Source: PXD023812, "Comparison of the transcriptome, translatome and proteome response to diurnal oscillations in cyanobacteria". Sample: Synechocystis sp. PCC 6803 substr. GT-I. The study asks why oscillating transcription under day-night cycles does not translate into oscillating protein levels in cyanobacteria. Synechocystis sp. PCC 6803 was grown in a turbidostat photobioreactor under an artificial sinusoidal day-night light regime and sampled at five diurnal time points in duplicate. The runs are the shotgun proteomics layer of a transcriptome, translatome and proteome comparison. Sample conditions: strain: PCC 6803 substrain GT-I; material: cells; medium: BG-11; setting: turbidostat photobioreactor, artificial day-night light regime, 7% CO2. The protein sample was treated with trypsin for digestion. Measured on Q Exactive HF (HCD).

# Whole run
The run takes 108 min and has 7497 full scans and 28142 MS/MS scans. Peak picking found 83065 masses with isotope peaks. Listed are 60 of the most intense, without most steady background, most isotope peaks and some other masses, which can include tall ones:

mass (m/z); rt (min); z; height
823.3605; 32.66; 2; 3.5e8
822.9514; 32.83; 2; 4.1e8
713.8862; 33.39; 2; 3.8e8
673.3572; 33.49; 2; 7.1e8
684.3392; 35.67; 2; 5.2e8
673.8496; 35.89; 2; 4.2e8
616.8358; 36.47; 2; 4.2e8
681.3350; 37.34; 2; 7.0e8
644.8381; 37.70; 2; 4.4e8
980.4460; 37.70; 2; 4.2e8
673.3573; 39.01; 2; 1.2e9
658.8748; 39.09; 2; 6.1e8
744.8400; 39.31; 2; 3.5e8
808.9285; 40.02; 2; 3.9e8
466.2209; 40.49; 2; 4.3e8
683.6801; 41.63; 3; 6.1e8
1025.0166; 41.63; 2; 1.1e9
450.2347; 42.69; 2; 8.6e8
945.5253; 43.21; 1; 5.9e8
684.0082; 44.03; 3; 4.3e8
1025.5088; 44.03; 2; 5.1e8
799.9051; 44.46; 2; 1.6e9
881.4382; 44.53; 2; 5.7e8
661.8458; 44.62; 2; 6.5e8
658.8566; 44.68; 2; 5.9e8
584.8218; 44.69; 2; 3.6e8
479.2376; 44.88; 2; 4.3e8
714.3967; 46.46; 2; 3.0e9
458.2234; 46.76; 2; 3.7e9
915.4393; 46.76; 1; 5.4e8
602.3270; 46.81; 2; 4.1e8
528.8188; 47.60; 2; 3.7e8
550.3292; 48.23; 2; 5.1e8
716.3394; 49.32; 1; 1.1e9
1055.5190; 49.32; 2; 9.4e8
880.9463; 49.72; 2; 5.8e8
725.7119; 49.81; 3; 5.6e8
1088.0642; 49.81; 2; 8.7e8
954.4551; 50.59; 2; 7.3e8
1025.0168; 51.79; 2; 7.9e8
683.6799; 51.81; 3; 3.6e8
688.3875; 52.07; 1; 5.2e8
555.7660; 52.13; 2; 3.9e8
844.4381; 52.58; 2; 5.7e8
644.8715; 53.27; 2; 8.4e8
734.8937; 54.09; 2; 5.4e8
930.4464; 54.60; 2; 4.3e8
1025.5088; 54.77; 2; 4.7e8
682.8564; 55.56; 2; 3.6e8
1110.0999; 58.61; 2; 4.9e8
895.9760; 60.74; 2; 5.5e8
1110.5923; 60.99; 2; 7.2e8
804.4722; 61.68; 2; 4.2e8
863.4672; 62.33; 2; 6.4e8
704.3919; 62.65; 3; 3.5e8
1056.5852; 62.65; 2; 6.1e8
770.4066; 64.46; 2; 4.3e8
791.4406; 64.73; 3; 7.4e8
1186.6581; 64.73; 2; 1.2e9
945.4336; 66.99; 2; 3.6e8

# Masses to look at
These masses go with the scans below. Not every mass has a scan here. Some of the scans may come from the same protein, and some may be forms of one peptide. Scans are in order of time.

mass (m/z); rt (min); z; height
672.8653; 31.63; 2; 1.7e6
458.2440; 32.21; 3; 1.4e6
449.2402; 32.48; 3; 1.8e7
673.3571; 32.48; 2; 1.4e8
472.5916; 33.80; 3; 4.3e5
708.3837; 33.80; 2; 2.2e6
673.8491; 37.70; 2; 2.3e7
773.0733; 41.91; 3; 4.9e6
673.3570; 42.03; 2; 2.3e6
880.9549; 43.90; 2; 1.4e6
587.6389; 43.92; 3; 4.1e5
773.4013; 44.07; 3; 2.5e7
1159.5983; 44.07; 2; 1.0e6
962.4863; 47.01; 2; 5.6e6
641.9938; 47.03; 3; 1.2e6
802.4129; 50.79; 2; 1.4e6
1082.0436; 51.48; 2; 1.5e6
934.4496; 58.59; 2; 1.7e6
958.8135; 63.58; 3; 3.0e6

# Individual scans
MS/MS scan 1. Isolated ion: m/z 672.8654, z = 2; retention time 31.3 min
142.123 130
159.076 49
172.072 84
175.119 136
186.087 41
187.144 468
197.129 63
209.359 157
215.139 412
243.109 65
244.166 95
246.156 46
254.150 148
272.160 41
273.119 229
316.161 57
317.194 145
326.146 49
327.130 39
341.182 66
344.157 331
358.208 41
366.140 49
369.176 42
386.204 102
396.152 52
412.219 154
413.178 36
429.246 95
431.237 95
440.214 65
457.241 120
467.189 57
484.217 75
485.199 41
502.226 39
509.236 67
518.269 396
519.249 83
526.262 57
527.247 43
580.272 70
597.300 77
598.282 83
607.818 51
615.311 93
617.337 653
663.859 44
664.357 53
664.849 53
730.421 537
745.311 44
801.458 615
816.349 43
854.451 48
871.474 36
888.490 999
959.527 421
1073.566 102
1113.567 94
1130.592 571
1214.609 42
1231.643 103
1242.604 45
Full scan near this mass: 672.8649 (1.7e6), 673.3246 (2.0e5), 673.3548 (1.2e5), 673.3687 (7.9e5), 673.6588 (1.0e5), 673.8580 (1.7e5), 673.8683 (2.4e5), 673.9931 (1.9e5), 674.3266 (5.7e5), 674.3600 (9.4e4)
Likeliest peptide: ITGNASAIVSNAAR
Confidence in the match: near certain, 99%
From: C-phycocyanin beta subunit (cpcB, Q54714)
Explained peaks: y1 (175.119), y2 (246.156), y3 (317.194), y4 (431.237), y5 (518.269), y6 (617.337), y7 (730.421), y8 (801.458), y9 (888.490), y10 (959.527), y11 (1073.566), y12 (1130.592), y13 (1231.643), b2 (215.139), b3 (272.160), b4 (386.204), b5 (457.241), b7 (615.311), y12-NH3 (1113.567), y13-NH3 (1214.609), b2-H2O (197.129), b3-H2O (254.150), b4-NH3 (369.176), b5-NH3 (440.214), b6-H2O (526.262), b6-NH3 (527.247), b7-H2O (597.300), b7-NH3 (598.282), a2 (187.144), a3 (244.166), a4 (358.208), a5 (429.246), prec-H2O²⁺ (663.859), prec-NH3²⁺ (664.357), int(TG) (159.076), int(GN) (172.072), int(NA) (186.087), int(GNA) (243.109), int(TGN) (273.119), int(TGNA) (344.157)

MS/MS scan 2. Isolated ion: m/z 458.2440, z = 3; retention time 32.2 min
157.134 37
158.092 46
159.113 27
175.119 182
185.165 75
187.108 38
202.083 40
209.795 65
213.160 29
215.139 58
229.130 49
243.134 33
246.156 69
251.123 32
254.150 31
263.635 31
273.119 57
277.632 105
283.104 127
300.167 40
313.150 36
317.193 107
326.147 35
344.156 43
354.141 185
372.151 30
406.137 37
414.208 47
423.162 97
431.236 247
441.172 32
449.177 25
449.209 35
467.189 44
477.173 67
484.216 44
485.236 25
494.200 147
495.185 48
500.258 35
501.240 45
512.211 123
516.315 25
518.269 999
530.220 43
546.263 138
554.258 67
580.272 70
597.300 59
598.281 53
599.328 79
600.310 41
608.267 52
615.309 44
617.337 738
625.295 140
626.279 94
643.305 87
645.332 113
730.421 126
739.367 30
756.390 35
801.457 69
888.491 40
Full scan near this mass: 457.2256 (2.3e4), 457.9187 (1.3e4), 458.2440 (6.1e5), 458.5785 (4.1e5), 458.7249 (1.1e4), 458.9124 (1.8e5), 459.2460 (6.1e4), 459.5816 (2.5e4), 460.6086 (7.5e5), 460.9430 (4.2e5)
Likeliest peptide: (+27.99)-ITGNASAIVSNAAR
Confidence in the match: long shot, 35%
Other contenders: IT(+27.99)GNASAIVSNAAR (long shot, 35%)
From: C-phycocyanin beta subunit (cpcB, Q54714), if the peptide is right
Explained peaks (first sequence): y1 (175.119), y2 (246.156), y3 (317.193), y4 (431.236), y5 (518.269), y6 (617.337), y7 (730.421), y8 (801.457), y9 (888.491), b2 (243.134), b5 (485.236), b7 (643.305), b8 (756.390), y1-NH3 (158.092), y2-NH3 (229.130), y3-NH3 (300.167), y4-NH3 (414.208), y5-H2O (500.258), y5-NH3 (501.240), y5-NH3²⁺ (251.123), y6-H2O (599.328), y6-NH3 (600.310), b6-H2O (554.258), b7-H2O (625.295), b7-NH3 (626.279), b8-NH3 (739.367), a2 (215.139), a7 (615.309), int(VS-CO) (159.113), int(IV-CO) (185.165), int(VS) (187.108), int(SN) (202.083), int(IV) (213.160), int(TGN) (273.119), int(TGNA) (344.156)

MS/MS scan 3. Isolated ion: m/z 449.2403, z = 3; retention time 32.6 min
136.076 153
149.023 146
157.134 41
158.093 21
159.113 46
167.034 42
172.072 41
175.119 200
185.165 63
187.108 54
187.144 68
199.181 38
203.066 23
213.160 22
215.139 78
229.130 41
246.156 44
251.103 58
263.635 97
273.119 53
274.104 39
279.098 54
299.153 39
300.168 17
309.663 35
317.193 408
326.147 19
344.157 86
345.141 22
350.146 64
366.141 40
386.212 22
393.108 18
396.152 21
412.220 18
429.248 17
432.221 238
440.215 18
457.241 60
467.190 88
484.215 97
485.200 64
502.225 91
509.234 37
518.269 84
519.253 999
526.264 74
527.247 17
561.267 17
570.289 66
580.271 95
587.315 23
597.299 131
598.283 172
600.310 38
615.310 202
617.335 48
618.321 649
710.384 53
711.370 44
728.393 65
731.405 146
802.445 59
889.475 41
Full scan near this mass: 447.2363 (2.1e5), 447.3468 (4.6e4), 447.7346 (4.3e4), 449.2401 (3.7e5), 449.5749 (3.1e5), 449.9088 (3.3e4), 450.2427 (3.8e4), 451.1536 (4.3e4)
Against scan 1, the neutral mass is about 0.98 Da heavier. The peaks in common include scan 1's b2, b5, b7, y1, y2 and y3. Shifted by that mass: scan 1's y4 to 432.221, y5 to 519.253, y6 to 618.321, y7 to 731.405, y8 to 802.445.
Likeliest peptide: ITGNASAIVSN(+0.98)AAR
Confidence in the match: near certain, 99%
From: C-phycocyanin beta subunit (cpcB, Q54714)
Explained peaks: y1 (175.119), y2 (246.156), y3 (317.193), y4 (432.221), y5 (519.253), y6 (618.321), y6²⁺ (309.663), y7 (731.405), y8 (802.445), y9 (889.475), b2 (215.139), b5 (457.241), b7 (615.310), b8 (728.393), y1-NH3 (158.093), y2-NH3 (229.130), y3-NH3 (300.168), y5-NH3 (502.225), y6-H2O (600.310), b5-NH3 (440.215), b6-H2O (526.264), b6-NH3 (527.247), b7-H2O (597.299), b7-NH3 (598.283), b8-H2O (710.384), b8-NH3 (711.370), a2 (187.144), a5 (429.248), a7 (587.315), int(VS-CO) (159.113), int(GN) (172.072), int(IV-CO) (185.165), int(VS) (187.108), int(SN(+0.98)) (203.066), int(IV) (213.160), int(TGN) (273.119), int(SN(+0.98)A) (274.104), int(TGNA) (344.157), int(SN(+0.98)AA) (345.141)

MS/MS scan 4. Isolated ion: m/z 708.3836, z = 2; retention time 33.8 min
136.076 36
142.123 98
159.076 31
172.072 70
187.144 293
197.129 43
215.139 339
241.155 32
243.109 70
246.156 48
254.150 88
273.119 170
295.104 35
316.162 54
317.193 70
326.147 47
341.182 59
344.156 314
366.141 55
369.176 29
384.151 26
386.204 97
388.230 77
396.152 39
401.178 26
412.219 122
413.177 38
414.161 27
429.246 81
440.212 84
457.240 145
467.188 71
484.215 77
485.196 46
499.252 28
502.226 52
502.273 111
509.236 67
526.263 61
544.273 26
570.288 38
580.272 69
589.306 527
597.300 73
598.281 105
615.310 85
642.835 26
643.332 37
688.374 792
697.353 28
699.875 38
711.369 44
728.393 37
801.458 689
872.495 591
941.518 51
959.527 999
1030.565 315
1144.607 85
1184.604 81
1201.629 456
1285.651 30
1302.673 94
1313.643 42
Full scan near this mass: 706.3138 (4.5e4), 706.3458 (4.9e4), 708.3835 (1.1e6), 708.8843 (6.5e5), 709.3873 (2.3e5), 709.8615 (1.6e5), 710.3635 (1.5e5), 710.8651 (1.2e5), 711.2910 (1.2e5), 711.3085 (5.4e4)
Relative to scan 1, the neutral mass is about 71.04 Da heavier. Shared peaks include that scan's b2, b4, b5 and b7. Moved by the same mass: scan 1's y1 to 246.156 (y2 here), y2 to 317.193 (y3 here), y3 to 388.230 (y4 here), y4 to 502.273 (y5 here), y5 to 589.306 (y6 here).
Likeliest peptide: ITGNASAIVSNAARA
Confidence in the match: near certain, 99%
From: C-phycocyanin beta subunit (cpcB, Q54714)
Explained peaks: y2 (246.156), y3 (317.193), y4 (388.230), y5 (502.273), y6 (589.306), y7 (688.374), y8 (801.458), y9 (872.495), y10 (959.527), y11 (1030.565), y12 (1144.607), y13 (1201.629), y14 (1302.673), b2 (215.139), b4 (386.204), b5 (457.240), b6 (544.273), b7 (615.310), b8 (728.393), y10-H2O (941.518), y13-NH3 (1184.604), y14-NH3 (1285.651), y14-H2O²⁺ (642.835), y14-NH3²⁺ (643.332), b2-H2O (197.129), b3-H2O (254.150), b4-NH3 (369.176), b5-NH3 (440.212), b6-H2O (526.263), b7-H2O (597.300), b7-NH3 (598.281), b8-NH3 (711.369), a2 (187.144), a5 (429.246), prec-NH3²⁺ (699.875), int(TG) (159.076), int(GN) (172.072), int(GNA) (243.109), int(TGN) (273.119), int(TGNA) (344.156)

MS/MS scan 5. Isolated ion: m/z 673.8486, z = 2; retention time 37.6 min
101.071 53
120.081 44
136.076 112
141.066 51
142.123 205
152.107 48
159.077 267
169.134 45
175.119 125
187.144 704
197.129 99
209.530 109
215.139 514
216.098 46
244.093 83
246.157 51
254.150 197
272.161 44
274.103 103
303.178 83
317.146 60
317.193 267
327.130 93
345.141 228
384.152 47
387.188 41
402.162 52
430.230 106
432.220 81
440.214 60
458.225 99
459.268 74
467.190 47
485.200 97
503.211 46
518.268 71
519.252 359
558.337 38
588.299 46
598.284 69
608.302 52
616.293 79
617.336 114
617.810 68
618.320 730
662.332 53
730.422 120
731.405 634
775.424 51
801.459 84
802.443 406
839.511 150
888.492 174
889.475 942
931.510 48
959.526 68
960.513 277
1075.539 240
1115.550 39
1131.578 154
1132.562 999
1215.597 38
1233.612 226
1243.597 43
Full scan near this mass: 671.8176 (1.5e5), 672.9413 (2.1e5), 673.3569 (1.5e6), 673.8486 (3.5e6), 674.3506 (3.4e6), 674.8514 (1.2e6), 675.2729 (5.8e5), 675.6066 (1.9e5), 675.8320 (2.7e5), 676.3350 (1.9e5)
Relative to scan 3, this peptide measures about 0.98 Da heavier. The peaks in common include scan 3's y2, y3, y4, y5, y6, y7, y8 and y9. Shifted by that mass: scan 3's b5 to 458.225, b7 to 616.293.
Likeliest peptide: ITGN(+0.98)ASAIVSN(+0.98)AAR
Confidence in the match: near certain, 99%
From: C-phycocyanin beta subunit (cpcB, Q54714)
Explained peaks: y1 (175.119), y2 (246.157), y3 (317.193), y4 (432.220), y5 (519.252), y6 (618.320), y7 (731.405), y8 (802.443), y9 (889.475), y10 (960.513), y11 (1075.539), y12 (1132.562), y13 (1233.612), b2 (215.139), b3 (272.161), b4 (387.188), b5 (458.225), b7 (616.293), y13-H2O (1215.597), y13-H2O²⁺ (608.302), b2-H2O (197.129), b3-H2O (254.150), b5-H2O (440.214), b7-H2O (598.284), a2 (187.144), a5 (430.230), a7 (588.299), int(TG-H2O) (141.066), int(TG) (159.077), int(GN(+0.98)A) (244.093), int(TGN(+0.98)) (274.103), int(TGN(+0.98)A) (345.141)

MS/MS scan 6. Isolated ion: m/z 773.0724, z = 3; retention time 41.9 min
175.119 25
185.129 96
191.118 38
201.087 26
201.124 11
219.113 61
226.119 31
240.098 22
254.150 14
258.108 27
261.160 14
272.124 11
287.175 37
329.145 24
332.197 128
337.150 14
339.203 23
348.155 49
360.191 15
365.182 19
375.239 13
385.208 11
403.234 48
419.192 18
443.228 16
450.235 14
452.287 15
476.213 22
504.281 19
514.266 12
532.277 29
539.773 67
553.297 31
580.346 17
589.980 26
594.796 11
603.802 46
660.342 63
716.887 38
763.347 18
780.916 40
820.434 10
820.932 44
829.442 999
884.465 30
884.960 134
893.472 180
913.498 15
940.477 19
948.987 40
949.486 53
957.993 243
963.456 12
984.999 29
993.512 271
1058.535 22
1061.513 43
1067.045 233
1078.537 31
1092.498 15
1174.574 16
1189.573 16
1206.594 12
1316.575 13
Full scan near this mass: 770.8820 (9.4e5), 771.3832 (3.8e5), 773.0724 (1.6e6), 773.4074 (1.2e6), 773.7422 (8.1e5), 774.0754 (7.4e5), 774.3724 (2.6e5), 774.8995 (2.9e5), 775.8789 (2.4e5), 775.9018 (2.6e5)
Likeliest peptide: ALFAEQPQLIQPGGNAYTSRR
Confidence in the match: near certain, 99%
From: C-phycocyanin beta subunit (cpcB, Q54714)
Explained peaks: y1 (175.119), y10 (1078.537), y10²⁺ (539.773), y11 (1206.594), y11²⁺ (603.802), y13²⁺ (716.887), y14²⁺ (780.916), y15²⁺ (829.442), y16²⁺ (893.472), y17²⁺ (957.993), y18²⁺ (993.512), y19²⁺ (1067.045), b2 (185.129), b3 (332.197), b4 (403.234), b5 (532.277), y10-NH3 (1061.513), y11-NH3 (1189.573), y11-H2O²⁺ (594.796), y15-H2O²⁺ (820.434), y15-NH3²⁺ (820.932), y16-H2O²⁺ (884.465), y16-NH3²⁺ (884.960), y17-H2O²⁺ (948.987), y17-NH3²⁺ (949.486), y18-NH3²⁺ (984.999), y19-NH3²⁺ (1058.535), b5-H2O (514.266), a4 (375.239), a5 (504.281), int(FA-CO) (191.118), int(AE) (201.087), int(FA) (219.113), int(QP) (226.119), int(EQ-H2O) (240.098), int(EQ) (258.108), int(LF) (261.160), int(AEQ) (329.145), int(PQL) (339.203), int(FAE) (348.155), int(PQLI) (452.287), int(FAEQ) (476.213), int(PQLIQ) (580.346)

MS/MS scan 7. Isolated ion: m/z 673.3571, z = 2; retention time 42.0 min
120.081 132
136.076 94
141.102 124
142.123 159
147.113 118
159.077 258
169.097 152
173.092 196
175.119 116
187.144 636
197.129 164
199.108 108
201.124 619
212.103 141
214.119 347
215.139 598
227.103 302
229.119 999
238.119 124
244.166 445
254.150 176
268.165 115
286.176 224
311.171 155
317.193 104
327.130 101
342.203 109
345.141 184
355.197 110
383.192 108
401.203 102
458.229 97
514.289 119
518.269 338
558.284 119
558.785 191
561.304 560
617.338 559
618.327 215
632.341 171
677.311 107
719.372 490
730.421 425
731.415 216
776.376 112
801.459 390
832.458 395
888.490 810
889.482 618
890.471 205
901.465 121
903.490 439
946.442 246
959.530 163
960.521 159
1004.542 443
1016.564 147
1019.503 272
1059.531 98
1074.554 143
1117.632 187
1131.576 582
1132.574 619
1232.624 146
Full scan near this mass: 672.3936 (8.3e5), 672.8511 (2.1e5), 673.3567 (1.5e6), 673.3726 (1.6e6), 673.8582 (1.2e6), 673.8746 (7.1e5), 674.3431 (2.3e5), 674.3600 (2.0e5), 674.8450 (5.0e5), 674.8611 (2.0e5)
Same neutral mass as scan 3, at another charge, but 9 min later. A modification may sit on another residue here, which would move the fragments between the two sites. The peaks in common include that scan's b2, y1 and y3.
Likeliest peptide: ITGN(+0.98)ASAIVSNAAR
Confidence in the match: near certain, 98%
From: C-phycocyanin beta subunit (cpcB, Q54714)
Explained peaks: y1 (175.119), y3 (317.193), y5 (518.269), y6 (617.338), y7 (730.421), y8 (801.459), y9 (888.490), y10 (959.530), y11 (1074.554), y12 (1131.576), y13 (1232.624), b2 (215.139), b5 (458.229), b2-H2O (197.129), b3-H2O (254.150), a2 (187.144), a3 (244.166), int(TGN(+0.98)A) (345.141), y12 M+1 (1132.574)

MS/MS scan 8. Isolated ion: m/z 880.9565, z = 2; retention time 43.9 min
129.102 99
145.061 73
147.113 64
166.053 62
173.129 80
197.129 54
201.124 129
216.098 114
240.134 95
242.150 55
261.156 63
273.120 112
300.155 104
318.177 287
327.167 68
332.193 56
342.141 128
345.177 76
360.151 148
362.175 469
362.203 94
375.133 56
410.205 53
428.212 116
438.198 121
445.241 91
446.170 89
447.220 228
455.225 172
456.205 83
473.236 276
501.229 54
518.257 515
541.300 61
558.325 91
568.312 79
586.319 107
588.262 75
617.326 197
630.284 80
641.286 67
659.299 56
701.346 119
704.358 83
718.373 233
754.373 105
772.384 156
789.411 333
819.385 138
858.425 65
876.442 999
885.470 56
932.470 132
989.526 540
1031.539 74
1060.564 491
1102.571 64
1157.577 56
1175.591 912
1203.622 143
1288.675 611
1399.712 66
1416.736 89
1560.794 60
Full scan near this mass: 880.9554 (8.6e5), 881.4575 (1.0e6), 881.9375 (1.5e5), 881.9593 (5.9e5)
Likeliest peptide: LSGSQLDALSATVAEGNK
Confidence in the match: near certain, 99%
From: C-phycocyanin beta subunit (cpcB, Q54714)
Explained peaks: y1 (147.113), y2 (261.156), y3 (318.177), y4 (447.220), y5 (518.257), y6 (617.326), y7 (718.373), y8 (789.411), y9 (876.442), y10 (989.526), y11 (1060.564), y12 (1175.591), y13 (1288.675), y14 (1416.736), y16 (1560.794), b2 (201.124), b4 (345.177), b5 (473.236), b6 (586.319), b7 (701.346), b8 (772.384), b9 (885.470), y1-H2O (129.102), y5-NH3 (501.229), y9-H2O (858.425), y12-H2O (1157.577), y14-NH3 (1399.712), b3-H2O (240.134), b4-H2O (327.167), b5-H2O (455.225), b5-NH3 (456.205), b6-H2O (568.312), b8-H2O (754.373), a2 (173.129), a5 (445.241), a6 (558.325), int(SG) (145.061), int(SQ) (216.098), int(QL) (242.150), int(GSQ) (273.120), int(LDA) (300.155), int(SGSQ) (360.151), int(QLDA) (428.212)

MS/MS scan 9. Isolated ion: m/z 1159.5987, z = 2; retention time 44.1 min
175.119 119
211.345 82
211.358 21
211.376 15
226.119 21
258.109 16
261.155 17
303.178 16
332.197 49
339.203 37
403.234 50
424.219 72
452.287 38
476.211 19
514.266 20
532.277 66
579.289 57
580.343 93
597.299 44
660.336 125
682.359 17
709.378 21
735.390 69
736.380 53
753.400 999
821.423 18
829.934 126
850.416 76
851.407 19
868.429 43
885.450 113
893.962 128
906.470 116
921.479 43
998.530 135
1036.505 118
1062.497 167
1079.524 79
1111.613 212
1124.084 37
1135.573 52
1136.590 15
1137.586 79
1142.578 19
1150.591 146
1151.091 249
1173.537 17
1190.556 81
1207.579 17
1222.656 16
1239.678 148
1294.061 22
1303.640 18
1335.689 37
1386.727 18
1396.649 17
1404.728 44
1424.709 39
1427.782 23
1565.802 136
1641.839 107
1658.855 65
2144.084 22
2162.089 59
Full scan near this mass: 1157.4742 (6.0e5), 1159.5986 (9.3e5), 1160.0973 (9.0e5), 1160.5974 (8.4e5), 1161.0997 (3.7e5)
Against scan 6, the neutral mass is about 0.99 Da heavier. Recurring here: scan 6's b3, b4, b5 and y1. Shifted by that mass, divided by the ion's charge: that scan's y10 to 1079.524, y11 to 1207.579, y15²⁺ to 829.934, y16²⁺ to 893.962.
Likeliest peptide: ALFAEQPQLIQPGGN(+0.98)AYTSRR
Confidence in the match: near certain, 99%
From: C-phycocyanin beta subunit (cpcB, Q54714)
Explained peaks: y1 (175.119), y5 (682.359), y6 (753.400), y7 (868.429), y10 (1079.524), y11 (1207.579), y15 (1658.855), y15²⁺ (829.934), y16²⁺ (893.962), y20²⁺ (1124.084), b3 (332.197), b4 (403.234), b5 (532.277), b6 (660.336), b8 (885.450), b9 (998.530), b10 (1111.613), b11 (1239.678), b15 (1565.802), b20 (2144.084), y6-H2O (735.390), y6-NH3 (736.380), y7-H2O (850.416), y7-NH3 (851.407), y10-NH3 (1062.497), y11-NH3 (1190.556), y12-NH3 (1303.640), y15-NH3 (1641.839), y15-NH3²⁺ (821.423), b5-H2O (514.266), b11-NH3 (1222.656), prec-H2O²⁺ (1150.591), prec-NH3²⁺ (1151.091), int(QP) (226.119), int(EQ) (258.109), int(PQL) (339.203), int(PQLI) (452.287), int(FAEQ) (476.211), int(PQLIQ) (580.343)

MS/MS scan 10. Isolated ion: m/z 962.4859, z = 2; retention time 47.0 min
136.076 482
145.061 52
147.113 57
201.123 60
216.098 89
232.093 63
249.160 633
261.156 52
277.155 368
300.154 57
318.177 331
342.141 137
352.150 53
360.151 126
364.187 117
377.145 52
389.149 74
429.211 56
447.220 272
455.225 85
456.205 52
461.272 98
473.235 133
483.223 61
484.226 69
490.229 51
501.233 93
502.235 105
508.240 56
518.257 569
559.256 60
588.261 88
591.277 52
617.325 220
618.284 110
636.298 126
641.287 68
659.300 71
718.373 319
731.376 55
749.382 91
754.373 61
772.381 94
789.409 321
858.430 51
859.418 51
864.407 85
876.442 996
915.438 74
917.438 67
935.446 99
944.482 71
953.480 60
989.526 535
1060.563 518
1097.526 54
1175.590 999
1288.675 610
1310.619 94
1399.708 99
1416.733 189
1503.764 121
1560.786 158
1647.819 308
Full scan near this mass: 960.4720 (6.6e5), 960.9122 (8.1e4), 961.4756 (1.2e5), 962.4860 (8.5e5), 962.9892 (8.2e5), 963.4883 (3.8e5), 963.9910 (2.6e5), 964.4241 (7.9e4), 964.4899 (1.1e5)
Compared with scan 8, this peptide measures about 163.06 Da heavier. Shared peaks include that scan's y8, y9, y10, y11, y12, y13, y14 and y16. Moved by the same mass: that scan's b2 to 364.187 (b3 here), b4 to 508.240 (b5 here), b5 to 636.298 (b6 here), b6 to 749.382 (b7 here), b7 to 864.407 (b8 here).
Likeliest peptide: YLSGSQLDALSATVAEGNK
Confidence in the match: near certain, 99%
From: C-phycocyanin beta subunit (cpcB, Q54714)
Explained peaks: y1 (147.113), y2 (261.156), y3 (318.177), y4 (447.220), y5 (518.257), y6 (617.325), y7 (718.373), y8 (789.409), y9 (876.442), y10 (989.526), y11 (1060.563), y12 (1175.590), y13 (1288.675), y14 (1416.733), y15 (1503.764), y16 (1560.786), y17 (1647.819), b2 (277.155), b3 (364.187), b5 (508.240), b6 (636.298), b7 (749.382), b8 (864.407), b9 (935.446), y4-H2O (429.211), y5-NH3 (501.233), y8-NH3 (772.381), y9-H2O (858.430), y9-NH3 (859.418), y14-NH3 (1399.708), b5-H2O (490.229), b6-H2O (618.284), b7-H2O (731.376), b9-H2O (917.438), a2 (249.160), prec-H2O²⁺ (953.480), int(SG) (145.061), int(LS) (201.123), int(SQ) (216.098), int(SGS) (232.093), int(LDA) (300.154), int(SGSQ) (360.151), Imm-Y (136.076)

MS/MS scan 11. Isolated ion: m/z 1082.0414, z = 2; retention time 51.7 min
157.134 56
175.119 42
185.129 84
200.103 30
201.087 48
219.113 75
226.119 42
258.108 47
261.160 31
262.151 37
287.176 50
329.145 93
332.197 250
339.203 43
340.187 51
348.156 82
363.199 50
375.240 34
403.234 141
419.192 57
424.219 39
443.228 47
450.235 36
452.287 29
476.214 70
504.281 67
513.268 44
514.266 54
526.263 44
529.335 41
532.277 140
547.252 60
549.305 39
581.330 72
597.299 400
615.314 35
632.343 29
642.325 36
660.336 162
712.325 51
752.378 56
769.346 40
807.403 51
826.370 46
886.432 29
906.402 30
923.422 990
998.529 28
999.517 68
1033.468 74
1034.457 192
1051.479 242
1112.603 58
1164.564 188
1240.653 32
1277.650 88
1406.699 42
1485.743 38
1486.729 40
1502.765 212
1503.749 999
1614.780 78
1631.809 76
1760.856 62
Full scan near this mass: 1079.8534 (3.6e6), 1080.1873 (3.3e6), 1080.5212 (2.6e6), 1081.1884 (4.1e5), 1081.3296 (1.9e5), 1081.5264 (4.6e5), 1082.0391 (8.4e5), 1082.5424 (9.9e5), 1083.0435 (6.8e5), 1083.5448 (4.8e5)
Compared with scan 9, the neutral mass is about 155.11 Da lighter. The peaks in common include scan 9's b3, b4, b5, b6 and y1. Moved by the same mass, divided by the ion's charge: scan 9's y15 to 1503.749 (y14 here), y15²⁺ to 752.378 (y14²⁺ here).
Likeliest peptide: ALFAEQPQ(+0.98)LIQPGGN(+0.98)AYTSR
Confidence in the match: near certain, 99%
From: C-phycocyanin beta subunit (cpcB, Q54714)
Explained peaks: y1 (175.119), y2 (262.151), y3 (363.199), y4 (526.263), y5 (597.299), y6 (712.325), y7 (769.346), y8 (826.370), y9 (923.422), y10 (1051.479), y11 (1164.564), y12 (1277.650), y13 (1406.699), y14 (1503.749), y14²⁺ (752.378), y15 (1631.809), y16 (1760.856), b2 (185.129), b3 (332.197), b4 (403.234), b5 (532.277), b6 (660.336), b8 (886.432), b9 (999.517), b10 (1112.603), b11 (1240.653), y9-NH3 (906.402), y10-H2O (1033.468), y10-NH3 (1034.457), y14-H2O (1485.743), y14-NH3 (1486.729), y15-NH3 (1614.780), y15-H2O²⁺ (807.403), b5-H2O (514.266), b6-H2O (642.325), a2 (157.134), a4 (375.240), a5 (504.281), a6 (632.343), int(AE) (201.087), int(FA) (219.113), int(QP) (226.119), int(EQ) (258.108), int(LF) (261.160), int(AEQ) (329.145), int(IQP) (339.203), int(PQ(+0.98)L) (340.187), int(FAE) (348.156), int(LIQP) (452.287), int(FAEQ) (476.214), int(PQ(+0.98)LIQ) (581.330)

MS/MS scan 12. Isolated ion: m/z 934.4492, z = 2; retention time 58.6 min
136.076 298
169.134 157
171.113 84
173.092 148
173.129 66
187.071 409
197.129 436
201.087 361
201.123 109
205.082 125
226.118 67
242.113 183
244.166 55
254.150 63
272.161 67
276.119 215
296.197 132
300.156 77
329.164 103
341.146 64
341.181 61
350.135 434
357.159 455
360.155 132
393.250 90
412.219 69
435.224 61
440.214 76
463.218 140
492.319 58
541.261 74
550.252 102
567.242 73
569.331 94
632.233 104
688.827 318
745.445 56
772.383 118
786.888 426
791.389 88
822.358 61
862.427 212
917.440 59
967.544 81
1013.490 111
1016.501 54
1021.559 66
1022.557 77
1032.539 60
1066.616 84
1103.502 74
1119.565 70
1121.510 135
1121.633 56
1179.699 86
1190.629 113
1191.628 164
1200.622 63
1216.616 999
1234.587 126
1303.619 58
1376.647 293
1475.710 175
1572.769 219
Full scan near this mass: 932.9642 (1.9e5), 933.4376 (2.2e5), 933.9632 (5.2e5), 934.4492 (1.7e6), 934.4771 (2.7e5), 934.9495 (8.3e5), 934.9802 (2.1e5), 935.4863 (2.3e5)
Likeliest peptide: GEYLSGSQLDALSATVAEG
Confidence in the match: near certain, 99%
From: C-phycocyanin beta subunit (cpcB, Q54714)
Explained peaks: y2 (205.082), y3 (276.119), b2 (187.071), b3 (350.135), b4 (463.218), b5 (550.252), b8 (822.358), b11 (1121.510), b12 (1234.587), b9-H2O (917.440), b11-H2O (1103.502), b13-H2O (1303.619), b15-H2O (1475.710), a4 (435.224), int(ALS-H2O) (254.150), int(ALS) (272.161), int(LDA) (300.156), Imm-Y (136.076)

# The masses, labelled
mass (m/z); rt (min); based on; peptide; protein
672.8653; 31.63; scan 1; ITGNASAIVSNAAR; cpcB
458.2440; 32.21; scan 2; (+27.99)-ITGNASAIVSNAAR (only a guess); cpcB, if the peptide is right
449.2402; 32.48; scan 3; ITGNASAIVSN(+0.98)AAR; cpcB
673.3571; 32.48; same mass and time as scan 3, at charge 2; ITGNASAIVSN(+0.98)AAR; cpcB
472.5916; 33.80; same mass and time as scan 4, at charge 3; ITGNASAIVSNAARA; cpcB
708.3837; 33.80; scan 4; ITGNASAIVSNAARA; cpcB
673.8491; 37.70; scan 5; ITGN(+0.98)ASAIVSN(+0.98)AAR; cpcB
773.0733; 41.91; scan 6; ALFAEQPQLIQPGGNAYTSRR; cpcB
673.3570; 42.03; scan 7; ITGN(+0.98)ASAIVSNAAR; cpcB
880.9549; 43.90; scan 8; LSGSQLDALSATVAEGNK; cpcB
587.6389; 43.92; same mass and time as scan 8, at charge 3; LSGSQLDALSATVAEGNK; cpcB
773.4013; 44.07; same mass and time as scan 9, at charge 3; ALFAEQPQLIQPGGN(+0.98)AYTSRR; cpcB
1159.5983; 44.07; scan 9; ALFAEQPQLIQPGGN(+0.98)AYTSRR; cpcB
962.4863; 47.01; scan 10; YLSGSQLDALSATVAEGNK; cpcB
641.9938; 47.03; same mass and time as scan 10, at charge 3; YLSGSQLDALSATVAEGNK; cpcB
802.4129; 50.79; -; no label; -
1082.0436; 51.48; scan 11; ALFAEQPQ(+0.98)LIQPGGN(+0.98)AYTSR; cpcB
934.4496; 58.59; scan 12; GEYLSGSQLDALSATVAEG; cpcB
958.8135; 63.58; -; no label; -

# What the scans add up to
- Scans 1, 3, 4, 5, 6, 7, 8, 9, 10, 11 and 12: 7 peptides of C-phycocyanin beta subunit (cpcB, Q54714). These scans cover residues 16-36 and 44-78 of its 172 residues. Scan 2 may belong here too.